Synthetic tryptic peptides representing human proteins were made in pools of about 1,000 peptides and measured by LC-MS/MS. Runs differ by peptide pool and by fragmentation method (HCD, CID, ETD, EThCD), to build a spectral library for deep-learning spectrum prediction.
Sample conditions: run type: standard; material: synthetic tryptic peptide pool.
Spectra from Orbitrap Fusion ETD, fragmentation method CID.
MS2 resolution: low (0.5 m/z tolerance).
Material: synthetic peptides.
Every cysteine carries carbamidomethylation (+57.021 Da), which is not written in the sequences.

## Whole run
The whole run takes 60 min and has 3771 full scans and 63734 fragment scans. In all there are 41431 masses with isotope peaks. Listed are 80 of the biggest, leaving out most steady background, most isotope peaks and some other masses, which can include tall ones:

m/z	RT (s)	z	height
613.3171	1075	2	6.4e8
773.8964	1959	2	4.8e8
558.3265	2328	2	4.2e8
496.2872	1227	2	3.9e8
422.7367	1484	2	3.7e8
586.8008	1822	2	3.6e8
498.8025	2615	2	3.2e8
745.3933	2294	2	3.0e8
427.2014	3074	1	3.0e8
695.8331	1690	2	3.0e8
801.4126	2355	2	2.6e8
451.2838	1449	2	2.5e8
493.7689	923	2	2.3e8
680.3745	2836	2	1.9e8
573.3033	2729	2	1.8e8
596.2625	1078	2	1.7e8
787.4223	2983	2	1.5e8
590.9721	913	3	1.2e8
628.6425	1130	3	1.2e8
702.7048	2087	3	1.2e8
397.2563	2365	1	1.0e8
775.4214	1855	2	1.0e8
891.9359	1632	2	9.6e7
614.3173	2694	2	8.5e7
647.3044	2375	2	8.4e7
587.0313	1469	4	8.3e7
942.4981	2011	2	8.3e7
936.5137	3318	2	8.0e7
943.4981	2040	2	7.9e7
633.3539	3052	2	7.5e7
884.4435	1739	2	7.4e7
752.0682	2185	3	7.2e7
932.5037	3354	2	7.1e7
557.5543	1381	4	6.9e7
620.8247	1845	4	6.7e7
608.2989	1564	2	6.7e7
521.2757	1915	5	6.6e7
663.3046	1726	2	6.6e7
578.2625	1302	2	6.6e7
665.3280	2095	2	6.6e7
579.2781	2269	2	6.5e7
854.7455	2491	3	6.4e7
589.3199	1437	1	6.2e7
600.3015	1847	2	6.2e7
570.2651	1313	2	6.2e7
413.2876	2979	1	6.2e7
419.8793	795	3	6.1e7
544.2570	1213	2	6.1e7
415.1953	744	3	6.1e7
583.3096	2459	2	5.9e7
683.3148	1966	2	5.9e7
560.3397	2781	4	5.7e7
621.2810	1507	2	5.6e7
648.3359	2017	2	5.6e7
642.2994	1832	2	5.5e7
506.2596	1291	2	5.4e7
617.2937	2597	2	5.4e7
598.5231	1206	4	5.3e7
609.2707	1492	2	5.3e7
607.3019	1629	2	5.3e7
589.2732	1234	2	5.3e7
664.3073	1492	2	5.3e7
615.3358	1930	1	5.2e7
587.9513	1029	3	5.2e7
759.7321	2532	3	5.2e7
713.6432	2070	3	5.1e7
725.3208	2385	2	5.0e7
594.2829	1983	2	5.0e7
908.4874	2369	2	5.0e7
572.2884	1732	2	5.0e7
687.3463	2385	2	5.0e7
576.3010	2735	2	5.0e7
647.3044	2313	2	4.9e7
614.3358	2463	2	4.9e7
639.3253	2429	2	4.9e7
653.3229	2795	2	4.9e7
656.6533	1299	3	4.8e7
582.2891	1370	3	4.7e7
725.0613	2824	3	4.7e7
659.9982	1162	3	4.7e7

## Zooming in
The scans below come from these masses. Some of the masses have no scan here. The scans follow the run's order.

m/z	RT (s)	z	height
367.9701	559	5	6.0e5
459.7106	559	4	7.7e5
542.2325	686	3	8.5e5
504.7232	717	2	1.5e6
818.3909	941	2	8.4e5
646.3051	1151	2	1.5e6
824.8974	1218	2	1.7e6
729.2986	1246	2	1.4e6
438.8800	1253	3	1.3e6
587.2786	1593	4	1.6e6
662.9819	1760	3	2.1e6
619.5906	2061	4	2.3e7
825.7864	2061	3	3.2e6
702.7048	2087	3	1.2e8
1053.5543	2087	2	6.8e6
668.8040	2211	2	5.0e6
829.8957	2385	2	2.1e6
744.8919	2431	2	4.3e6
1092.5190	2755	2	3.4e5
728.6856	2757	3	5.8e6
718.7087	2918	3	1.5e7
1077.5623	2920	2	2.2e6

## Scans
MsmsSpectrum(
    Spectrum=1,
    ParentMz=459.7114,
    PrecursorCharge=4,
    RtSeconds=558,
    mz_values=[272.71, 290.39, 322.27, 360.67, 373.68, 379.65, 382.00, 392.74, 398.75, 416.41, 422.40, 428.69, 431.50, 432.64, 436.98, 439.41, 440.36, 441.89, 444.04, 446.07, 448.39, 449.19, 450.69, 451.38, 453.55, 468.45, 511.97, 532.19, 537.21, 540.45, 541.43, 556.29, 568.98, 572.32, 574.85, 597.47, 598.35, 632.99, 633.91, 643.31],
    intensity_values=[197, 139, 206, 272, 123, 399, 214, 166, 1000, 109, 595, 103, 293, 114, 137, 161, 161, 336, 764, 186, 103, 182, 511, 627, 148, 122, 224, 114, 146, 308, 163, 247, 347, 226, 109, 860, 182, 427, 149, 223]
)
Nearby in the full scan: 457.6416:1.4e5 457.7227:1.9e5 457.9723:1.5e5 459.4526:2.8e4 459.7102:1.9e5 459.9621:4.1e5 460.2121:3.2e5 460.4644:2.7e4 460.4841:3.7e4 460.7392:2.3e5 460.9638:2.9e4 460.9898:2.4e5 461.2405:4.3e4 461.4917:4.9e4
Call: M(+15.99)SHTVAGGGSGDHSHQVR
Confidence in the match: 90%
Other contenders: -
Annotation: 511.97 y9++, 540.45 y10++, 568.98 y11++, 597.47 y12++, 632.99 y13++, 422.40 y13+++, 572.32 b5, 643.31 b6, 322.27 b6++, 451.38 b10++, 537.21 b12++, 379.65 y11+++ or b8++, 398.75 y12+++ or b9-H2O++

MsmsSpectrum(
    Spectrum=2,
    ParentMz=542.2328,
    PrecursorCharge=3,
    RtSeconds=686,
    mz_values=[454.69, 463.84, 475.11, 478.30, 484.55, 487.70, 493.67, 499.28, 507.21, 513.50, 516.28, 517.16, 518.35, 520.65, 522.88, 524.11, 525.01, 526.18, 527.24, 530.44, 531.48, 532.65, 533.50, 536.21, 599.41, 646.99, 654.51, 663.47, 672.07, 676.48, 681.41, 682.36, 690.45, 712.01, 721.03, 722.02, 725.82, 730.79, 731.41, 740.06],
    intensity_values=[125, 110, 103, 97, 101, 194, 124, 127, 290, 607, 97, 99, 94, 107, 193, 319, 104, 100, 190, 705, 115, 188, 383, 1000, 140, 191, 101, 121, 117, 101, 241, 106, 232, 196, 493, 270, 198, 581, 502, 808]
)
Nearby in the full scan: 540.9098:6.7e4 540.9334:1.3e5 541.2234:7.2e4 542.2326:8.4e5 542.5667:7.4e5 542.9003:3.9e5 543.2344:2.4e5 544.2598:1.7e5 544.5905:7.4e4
Call: SPDQSEHTDGHTSVQ
Confidence in the match: 99%
Other contenders: -
Annotation: 599.41 y11++, 663.47 y12++, 721.03 y13++, 513.50 y14+++, 499.28 b9++, 646.99 b12++, 690.45 b13++, 740.06 b14++, 536.21 p-H2O+++

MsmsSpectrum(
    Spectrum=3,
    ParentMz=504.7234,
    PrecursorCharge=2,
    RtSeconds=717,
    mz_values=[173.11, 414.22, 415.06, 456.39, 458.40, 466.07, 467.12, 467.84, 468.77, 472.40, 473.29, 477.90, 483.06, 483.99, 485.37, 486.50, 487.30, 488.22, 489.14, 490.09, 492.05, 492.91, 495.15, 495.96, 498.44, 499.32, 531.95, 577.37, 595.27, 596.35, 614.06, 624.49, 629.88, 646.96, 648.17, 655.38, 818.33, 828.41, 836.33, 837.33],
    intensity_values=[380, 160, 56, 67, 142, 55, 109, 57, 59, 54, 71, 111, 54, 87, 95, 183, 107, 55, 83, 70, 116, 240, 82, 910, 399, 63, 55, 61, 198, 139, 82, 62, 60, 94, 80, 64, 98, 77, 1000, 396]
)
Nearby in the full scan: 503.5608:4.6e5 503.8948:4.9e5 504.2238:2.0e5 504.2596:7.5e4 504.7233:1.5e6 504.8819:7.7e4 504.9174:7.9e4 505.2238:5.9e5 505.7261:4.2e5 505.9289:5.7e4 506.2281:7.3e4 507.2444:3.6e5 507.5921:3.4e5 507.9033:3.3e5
Call: DTHPGSPGSPG
Confidence in the match: 90%
Other contenders: -
Annotation: 173.11 y2, 414.22 y5, 655.38 y8, 595.27 b6, 836.33 b9, 577.37 b6-H2O, 818.33 b9-H2O, 495.96 p-H2O++, 415.06 y5 isotope, 837.33 b9 isotope

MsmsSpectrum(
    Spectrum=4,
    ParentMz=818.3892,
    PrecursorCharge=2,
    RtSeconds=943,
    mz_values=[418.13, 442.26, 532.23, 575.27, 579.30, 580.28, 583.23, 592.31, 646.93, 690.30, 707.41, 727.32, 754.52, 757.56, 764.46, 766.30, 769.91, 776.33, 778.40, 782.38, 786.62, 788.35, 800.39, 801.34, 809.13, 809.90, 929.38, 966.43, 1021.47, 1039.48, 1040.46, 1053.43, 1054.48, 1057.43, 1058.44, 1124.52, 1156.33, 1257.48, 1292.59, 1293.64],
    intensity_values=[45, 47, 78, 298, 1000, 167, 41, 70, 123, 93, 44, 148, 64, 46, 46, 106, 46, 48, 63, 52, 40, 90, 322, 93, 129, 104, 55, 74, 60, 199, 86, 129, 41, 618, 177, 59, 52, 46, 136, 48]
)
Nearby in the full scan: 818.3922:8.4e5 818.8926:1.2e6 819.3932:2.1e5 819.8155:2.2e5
Call: AGGASPAASSTAQPPTQH
Confidence in the match: 99%
Other contenders: -
Annotation: 579.30 y5, 707.41 y6, 778.40 y7, 966.43 y9, 1053.43 y10, 1124.52 y11, 1292.59 y13, 646.93 y13++, 754.52 y16++, 583.23 b8, 929.38 b12, 1057.43 b13, 1039.48 b13-H2O, 690.30 y6-NH3 or y14++, 809.13 p-H2O++, 580.28 y5 isotope, 1054.48 y10 isotope, 1058.44 b13 isotope, 1293.64 y13 isotope

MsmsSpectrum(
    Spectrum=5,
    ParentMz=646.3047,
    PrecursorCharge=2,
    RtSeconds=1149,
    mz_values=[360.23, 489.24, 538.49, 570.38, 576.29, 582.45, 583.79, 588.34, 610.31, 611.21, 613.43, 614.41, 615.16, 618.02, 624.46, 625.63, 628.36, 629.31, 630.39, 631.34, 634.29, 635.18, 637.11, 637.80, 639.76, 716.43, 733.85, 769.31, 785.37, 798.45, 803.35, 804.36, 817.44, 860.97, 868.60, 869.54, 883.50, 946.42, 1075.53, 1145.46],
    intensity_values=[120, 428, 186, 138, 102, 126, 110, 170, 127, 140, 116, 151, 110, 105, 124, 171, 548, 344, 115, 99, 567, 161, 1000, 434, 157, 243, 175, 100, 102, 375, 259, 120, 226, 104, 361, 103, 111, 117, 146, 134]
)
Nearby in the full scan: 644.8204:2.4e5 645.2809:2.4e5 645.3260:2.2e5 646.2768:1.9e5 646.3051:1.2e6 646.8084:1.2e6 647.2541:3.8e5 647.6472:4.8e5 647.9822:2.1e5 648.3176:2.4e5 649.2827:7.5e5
Call: SEEETAGVENVK
Confidence in the match: 99%
Other contenders: -
Annotation: 360.23 y3, 489.24 y4, 588.34 y5, 716.43 y7, 817.44 y8, 946.42 y9, 1075.53 y10, 538.49 y10++, 576.29 b5, 803.35 b8, 1145.46 b11, 570.38 y5-H2O, 628.36 y6-NH3, 785.37 b8-H2O, 637.11 p-H2O++, 804.36 b8 isotope

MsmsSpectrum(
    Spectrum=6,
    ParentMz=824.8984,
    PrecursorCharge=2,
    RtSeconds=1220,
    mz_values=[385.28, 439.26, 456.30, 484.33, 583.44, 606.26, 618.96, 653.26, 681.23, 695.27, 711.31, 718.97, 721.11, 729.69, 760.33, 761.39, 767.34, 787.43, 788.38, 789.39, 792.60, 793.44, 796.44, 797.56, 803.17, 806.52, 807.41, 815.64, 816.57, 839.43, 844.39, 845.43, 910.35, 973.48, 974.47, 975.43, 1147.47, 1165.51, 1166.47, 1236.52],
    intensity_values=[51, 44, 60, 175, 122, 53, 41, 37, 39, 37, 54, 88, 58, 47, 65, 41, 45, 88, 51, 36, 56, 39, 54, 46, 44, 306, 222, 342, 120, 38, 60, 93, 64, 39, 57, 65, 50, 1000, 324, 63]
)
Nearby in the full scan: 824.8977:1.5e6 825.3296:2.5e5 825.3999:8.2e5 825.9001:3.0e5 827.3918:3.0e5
Call: LVEAAPGTAQSDTTCK
Confidence in the match: 90%
Other contenders: -
Annotation: 711.31 y6, 839.43 y7, 910.35 y8, 1165.51 y11, 583.44 y11++, 1236.52 y12, 618.96 y12++, 718.97 y14++, 484.33 b5, 606.26 y5-H2O, 1147.47 y11-H2O, 385.28 a4, 456.30 a5, 815.64 p-H2O++, 1166.47 y11 isotope

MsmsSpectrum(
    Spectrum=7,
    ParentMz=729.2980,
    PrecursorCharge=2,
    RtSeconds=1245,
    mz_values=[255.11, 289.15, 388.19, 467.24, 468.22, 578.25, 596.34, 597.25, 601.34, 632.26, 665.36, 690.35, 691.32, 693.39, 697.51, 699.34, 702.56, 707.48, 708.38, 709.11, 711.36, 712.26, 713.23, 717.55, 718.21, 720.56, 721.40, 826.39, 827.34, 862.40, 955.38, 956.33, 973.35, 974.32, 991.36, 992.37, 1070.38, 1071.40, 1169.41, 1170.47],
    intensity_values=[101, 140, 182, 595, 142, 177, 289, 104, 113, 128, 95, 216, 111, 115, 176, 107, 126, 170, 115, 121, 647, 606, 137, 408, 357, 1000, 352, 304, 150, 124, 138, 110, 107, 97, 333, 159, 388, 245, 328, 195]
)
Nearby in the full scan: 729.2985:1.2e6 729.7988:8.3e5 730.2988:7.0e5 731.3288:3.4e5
Call: CQVDETEEPDVH
Confidence in the match: 99%
Other contenders: -
Annotation: 255.11 y2, 467.24 y4, 596.34 y5, 826.39 y7, 955.38 y8, 1070.38 y9, 1169.41 y10, 289.15 b2, 388.19 b3, 632.26 b5, 862.40 b7, 991.36 b8, 578.25 y5-H2O, 973.35 b8-H2O, 720.56 p-H2O++, 468.22 y4 isotope, 597.25 y5 isotope, 827.34 y7 isotope, 992.37 b8 isotope, 1170.47 y10 isotope

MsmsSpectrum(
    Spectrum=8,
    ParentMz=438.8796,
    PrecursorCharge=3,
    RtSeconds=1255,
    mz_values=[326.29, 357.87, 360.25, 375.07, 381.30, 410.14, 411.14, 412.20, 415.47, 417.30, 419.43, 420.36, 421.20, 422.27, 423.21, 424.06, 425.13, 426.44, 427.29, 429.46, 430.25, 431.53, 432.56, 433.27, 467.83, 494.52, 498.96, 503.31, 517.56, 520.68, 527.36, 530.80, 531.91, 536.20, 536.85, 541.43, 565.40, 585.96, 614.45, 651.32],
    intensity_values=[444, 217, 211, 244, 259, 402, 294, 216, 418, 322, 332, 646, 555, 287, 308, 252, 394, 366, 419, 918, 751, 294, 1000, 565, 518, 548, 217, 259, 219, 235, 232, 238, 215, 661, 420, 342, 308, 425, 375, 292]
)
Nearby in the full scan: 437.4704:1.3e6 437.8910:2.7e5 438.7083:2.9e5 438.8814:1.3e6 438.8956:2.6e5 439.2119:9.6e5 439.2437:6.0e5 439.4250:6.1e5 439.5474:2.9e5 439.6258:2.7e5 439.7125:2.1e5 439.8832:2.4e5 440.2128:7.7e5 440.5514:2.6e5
Call: SGVHGPEGFHYK
Confidence in the match: 99%
Other contenders: -
Annotation: 651.32 y5, 467.83 y8++, 536.20 y9++, 585.96 y10++, 614.45 y11++, 381.30 b4, 503.31 b10++

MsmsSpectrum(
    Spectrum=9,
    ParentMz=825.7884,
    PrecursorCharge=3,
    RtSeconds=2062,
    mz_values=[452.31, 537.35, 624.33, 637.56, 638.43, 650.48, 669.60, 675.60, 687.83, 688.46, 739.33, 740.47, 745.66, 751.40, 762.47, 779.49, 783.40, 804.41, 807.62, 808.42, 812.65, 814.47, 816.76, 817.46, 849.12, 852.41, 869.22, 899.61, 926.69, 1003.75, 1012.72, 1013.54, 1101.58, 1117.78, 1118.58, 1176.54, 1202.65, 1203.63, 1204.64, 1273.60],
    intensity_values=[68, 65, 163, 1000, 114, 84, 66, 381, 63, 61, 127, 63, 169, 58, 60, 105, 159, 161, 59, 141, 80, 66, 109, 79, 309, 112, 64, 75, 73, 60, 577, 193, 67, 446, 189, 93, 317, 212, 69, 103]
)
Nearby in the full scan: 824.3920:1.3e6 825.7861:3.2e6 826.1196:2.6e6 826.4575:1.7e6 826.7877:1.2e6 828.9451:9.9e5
Call: KIPIPETPPQTPPQVLDSPHQR
Confidence in the match: 99%
Other contenders: -
Annotation: 537.35 y4, 624.33 y5, 739.33 y6, 852.41 y7, 1176.54 y10, 1273.60 y11, 637.56 y11++, 687.83 y12++, 849.12 y15++, 899.61 y16++, 1012.72 y18++, 675.60 y18+++, 1117.78 y20++, 745.66 y20+++, 783.40 y21+++, 452.31 b4, 779.49 b7, 1101.58 b10, 1202.65 b11, 650.48 b12++, 812.65 b15++, 869.22 b16++, 926.69 b17++, 762.47 b7-NH3, 740.47 y6 isotope, 1203.63 b11 isotope

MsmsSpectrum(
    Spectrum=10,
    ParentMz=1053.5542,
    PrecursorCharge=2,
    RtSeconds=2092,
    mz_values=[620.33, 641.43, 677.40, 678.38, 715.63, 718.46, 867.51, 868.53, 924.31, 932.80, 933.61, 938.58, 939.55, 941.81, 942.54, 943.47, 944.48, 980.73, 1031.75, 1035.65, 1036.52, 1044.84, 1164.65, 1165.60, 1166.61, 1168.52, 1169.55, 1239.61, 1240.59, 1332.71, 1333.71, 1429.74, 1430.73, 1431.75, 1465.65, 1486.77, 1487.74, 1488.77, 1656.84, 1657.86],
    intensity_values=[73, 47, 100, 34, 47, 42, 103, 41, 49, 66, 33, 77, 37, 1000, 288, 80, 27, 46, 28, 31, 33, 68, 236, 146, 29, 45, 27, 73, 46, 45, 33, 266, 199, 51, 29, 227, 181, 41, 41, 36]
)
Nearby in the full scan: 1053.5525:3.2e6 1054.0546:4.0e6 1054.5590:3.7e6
Call: SHPQGLGPPAPEAPELGGPGLK
Confidence in the match: 99%
Other contenders: -
Annotation: 641.43 y7, 867.51 y9, 938.58 y10, 1164.65 y12, 1332.71 y14, 1429.74 y15, 715.63 y15++, 1486.77 y16, 1656.84 y18, 941.81 y20++, 620.33 b6, 677.40 b7, 942.54 b10, 1168.52 b12, 1239.61 b13, 1465.65 b15, 678.38 b7 isotope, 868.53 y9 isotope, 939.55 y10 isotope, 943.47 b10 isotope, 1165.60 y12 isotope, 1169.55 b12 isotope, 1240.59 b13 isotope, 1333.71 y14 isotope, 1430.73 y15 isotope, 1487.74 y16 isotope, 1657.86 y18 isotope

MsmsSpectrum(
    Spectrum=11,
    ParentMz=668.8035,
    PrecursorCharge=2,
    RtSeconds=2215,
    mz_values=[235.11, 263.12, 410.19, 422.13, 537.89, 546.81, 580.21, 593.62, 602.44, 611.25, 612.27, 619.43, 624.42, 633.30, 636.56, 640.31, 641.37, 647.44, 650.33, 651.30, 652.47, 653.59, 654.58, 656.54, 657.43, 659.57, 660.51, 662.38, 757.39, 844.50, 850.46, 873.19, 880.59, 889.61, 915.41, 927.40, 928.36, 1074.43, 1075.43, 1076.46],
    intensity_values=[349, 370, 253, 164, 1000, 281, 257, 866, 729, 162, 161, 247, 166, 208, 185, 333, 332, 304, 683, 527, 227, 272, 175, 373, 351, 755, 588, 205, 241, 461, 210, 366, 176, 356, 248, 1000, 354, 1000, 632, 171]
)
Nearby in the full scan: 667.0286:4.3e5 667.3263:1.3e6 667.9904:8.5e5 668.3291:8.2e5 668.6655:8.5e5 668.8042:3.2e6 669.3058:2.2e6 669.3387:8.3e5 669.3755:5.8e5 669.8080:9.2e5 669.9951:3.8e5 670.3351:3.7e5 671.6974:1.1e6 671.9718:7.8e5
Call: VYFPHLSACQD
Confidence in the match: 99%
Other contenders: -
Annotation: 422.13 y3, 580.21 y5, 927.40 y8, 1074.43 y9, 537.89 y9++, 619.43 y10++, 263.12 b2, 410.19 b3, 757.39 b6, 844.50 b7, 915.41 b8, 602.44 b10++, 235.11 a2, 659.57 p-H2O++, 928.36 y8 isotope

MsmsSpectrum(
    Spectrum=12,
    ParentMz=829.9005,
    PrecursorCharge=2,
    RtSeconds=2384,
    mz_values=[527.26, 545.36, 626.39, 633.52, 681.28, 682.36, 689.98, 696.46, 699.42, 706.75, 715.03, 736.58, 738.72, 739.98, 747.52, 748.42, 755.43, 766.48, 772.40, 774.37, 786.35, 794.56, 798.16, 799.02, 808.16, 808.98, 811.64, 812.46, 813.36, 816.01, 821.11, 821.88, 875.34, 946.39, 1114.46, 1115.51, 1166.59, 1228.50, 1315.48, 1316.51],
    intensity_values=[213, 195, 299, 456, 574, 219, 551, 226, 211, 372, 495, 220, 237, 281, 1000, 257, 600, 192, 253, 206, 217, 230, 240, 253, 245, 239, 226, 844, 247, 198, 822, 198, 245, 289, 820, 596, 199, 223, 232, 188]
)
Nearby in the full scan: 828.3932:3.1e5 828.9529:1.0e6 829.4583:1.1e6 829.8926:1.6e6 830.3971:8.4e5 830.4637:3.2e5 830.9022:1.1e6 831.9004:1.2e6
Call: MVISNPAATHQDIDF
Confidence in the match: 99%
Other contenders: -
Annotation: 774.37 y6, 875.34 y7, 946.39 y8, 1114.46 y10, 1228.50 y11, 1315.48 y12, 715.03 y13++, 545.36 b5, 633.52 b12++, 689.98 b13++, 747.52 b14++, 527.26 b5-H2O, 766.48 b8-H2O, 821.11 p-H2O++, 1115.51 y10 isotope, 1316.51 y12 isotope

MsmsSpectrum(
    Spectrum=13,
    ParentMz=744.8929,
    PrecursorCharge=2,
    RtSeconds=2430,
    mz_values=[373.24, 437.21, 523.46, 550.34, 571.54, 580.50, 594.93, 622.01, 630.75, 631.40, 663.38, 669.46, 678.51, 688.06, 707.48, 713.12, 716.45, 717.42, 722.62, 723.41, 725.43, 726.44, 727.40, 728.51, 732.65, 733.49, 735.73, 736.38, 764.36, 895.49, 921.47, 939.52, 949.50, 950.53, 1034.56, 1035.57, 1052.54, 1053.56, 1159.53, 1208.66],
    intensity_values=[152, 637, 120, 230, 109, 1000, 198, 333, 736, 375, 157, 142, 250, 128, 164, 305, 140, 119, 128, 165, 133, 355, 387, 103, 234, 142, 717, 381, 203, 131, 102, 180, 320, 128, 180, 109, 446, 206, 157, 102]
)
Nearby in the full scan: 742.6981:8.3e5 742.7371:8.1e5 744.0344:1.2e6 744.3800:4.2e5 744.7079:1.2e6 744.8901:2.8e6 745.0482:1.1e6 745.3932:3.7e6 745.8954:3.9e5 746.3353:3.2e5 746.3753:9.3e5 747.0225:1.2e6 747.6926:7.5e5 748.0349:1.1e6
Call: LDTPLGQTLIRM(+15.99)D
Confidence in the match: 99%
Other contenders: -
Annotation: 437.21 y3, 550.34 y4, 663.38 y5, 764.36 y6, 949.50 y8, 1159.53 y10, 580.50 y10++, 630.75 y11++, 725.43 b7, 939.52 b9, 1052.54 b10, 1208.66 b11, 678.51 b12++, 707.48 b7-H2O, 921.47 b9-H2O, 1034.56 b10-H2O, 735.73 p-H2O++, 950.53 y8 isotope, 1053.56 b10 isotope

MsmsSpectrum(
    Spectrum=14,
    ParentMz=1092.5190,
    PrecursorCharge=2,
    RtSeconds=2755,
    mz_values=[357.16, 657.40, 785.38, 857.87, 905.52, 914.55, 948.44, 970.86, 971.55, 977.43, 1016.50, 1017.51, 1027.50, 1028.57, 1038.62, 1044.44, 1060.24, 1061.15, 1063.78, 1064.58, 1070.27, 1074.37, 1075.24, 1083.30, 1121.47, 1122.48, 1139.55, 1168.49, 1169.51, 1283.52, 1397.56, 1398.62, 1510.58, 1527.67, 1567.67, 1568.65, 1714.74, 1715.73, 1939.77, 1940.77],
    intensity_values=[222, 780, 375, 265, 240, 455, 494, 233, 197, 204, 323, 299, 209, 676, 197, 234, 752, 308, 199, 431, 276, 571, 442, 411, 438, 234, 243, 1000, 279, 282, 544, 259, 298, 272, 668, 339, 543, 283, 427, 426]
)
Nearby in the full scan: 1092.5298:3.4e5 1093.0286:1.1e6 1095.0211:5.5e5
Call: NEIIFGLNDGYYGAPFEHK
Confidence in the match: 90%
Other contenders: -
Annotation: 657.40 y5, 785.38 y7, 948.44 y8, 1168.49 y10, 1283.52 y11, 1397.56 y12, 1510.58 y13, 1567.67 y14, 1714.74 y15, 857.87 y15++, 914.55 y16++, 970.86 y17++, 357.16 b3, 1016.50 b9, 1527.67 b14, 905.52 y16-H2O++, 1083.30 p-H2O++, 1169.51 y10 isotope, 1398.62 y12 isotope, 1568.65 y14 isotope, 1715.73 y15 isotope

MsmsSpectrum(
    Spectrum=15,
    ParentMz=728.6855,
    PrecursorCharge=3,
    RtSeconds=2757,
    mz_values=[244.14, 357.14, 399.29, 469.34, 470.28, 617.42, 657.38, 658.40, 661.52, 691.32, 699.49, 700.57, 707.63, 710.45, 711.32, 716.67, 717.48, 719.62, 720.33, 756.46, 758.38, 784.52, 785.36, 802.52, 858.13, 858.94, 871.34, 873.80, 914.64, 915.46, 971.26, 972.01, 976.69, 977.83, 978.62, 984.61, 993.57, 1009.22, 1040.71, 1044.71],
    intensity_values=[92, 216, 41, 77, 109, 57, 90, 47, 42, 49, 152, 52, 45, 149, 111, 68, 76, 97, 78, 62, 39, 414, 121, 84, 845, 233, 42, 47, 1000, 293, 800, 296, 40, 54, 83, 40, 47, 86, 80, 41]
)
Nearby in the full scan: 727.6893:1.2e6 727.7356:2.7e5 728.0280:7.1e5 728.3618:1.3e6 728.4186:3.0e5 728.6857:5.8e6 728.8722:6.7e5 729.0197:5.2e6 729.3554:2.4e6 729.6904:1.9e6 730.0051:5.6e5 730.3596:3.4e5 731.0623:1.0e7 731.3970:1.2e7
The same neutral mass as scan 14, in a different charge state and at about the same time. Recurring here: scan 14's b3, y5, y7, y15++, y16++ and y17++.
Call: NEIIFGLNDGYYGAPFEHK
Confidence in the match: 90%
Other contenders: -
Annotation: 657.38 y5, 785.36 y7, 699.49 y12++, 784.52 y14++, 858.13 y15++, 914.64 y16++, 971.26 y17++, 244.14 b2, 357.14 b3, 470.28 b4, 617.42 b5, 710.45 y6-H2O, 658.40 y5 isotope

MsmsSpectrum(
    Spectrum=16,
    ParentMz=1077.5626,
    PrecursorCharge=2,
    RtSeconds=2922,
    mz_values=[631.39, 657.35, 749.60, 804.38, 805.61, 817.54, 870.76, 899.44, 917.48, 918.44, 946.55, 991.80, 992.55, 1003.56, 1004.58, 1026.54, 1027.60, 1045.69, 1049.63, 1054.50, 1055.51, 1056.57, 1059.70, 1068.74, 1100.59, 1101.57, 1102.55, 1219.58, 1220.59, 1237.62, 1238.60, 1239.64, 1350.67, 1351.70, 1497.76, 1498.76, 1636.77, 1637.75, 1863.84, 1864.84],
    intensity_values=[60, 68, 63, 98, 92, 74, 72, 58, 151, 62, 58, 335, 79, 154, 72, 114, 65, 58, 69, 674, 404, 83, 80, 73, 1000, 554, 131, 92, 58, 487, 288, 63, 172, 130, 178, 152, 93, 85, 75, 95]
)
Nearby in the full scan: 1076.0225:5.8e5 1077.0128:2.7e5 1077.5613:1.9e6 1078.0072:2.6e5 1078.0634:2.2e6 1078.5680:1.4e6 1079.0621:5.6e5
Call: GDLEEIFLHPGESVIQVSGK
Confidence in the match: 99%
Other contenders: -
Annotation: 631.39 y6, 817.54 y8, 946.55 y9, 1003.56 y10, 1100.59 y11, 1237.62 y12, 1350.67 y13, 1497.76 y14, 749.60 y14++, 991.80 y18++, 657.35 b6, 804.38 b7, 917.48 b8, 1054.50 b9, 1636.77 b15, 1863.84 b17, 1219.58 y12-H2O, 899.44 b8-H2O, 1026.54 a9, 1068.74 p-H2O++, 918.44 b8 isotope, 1004.58 y10 isotope, 1055.51 b9 isotope, 1101.57 y11 isotope, 1238.60 y12 isotope, 1351.70 y13 isotope, 1498.76 y14 isotope, 1637.75 b15 isotope, 1864.84 b17 isotope

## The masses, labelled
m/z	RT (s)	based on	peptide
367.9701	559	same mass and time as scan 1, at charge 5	M(+15.99)SHTVAGGGSGDHSHQVR
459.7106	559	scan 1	M(+15.99)SHTVAGGGSGDHSHQVR
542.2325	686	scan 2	SPDQSEHTDGHTSVQ
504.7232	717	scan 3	DTHPGSPGSPG
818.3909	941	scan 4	AGGASPAASSTAQPPTQH
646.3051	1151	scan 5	SEEETAGVENVK
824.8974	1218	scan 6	LVEAAPGTAQSDTTCK
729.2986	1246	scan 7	CQVDETEEPDVH
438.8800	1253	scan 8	SGVHGPEGFHYK
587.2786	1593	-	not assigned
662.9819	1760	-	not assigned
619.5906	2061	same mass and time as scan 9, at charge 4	KIPIPETPPQTPPQVLDSPHQR
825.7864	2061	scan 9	KIPIPETPPQTPPQVLDSPHQR
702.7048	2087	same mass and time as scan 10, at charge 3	SHPQGLGPPAPEAPELGGPGLK
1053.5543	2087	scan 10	SHPQGLGPPAPEAPELGGPGLK
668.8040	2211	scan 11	VYFPHLSACQD
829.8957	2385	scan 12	MVISNPAATHQDIDF
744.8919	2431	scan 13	LDTPLGQTLIRM(+15.99)D
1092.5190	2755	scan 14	NEIIFGLNDGYYGAPFEHK
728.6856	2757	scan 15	NEIIFGLNDGYYGAPFEHK
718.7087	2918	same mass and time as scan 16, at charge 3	GDLEEIFLHPGESVIQVSGK
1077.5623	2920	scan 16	GDLEEIFLHPGESVIQVSGK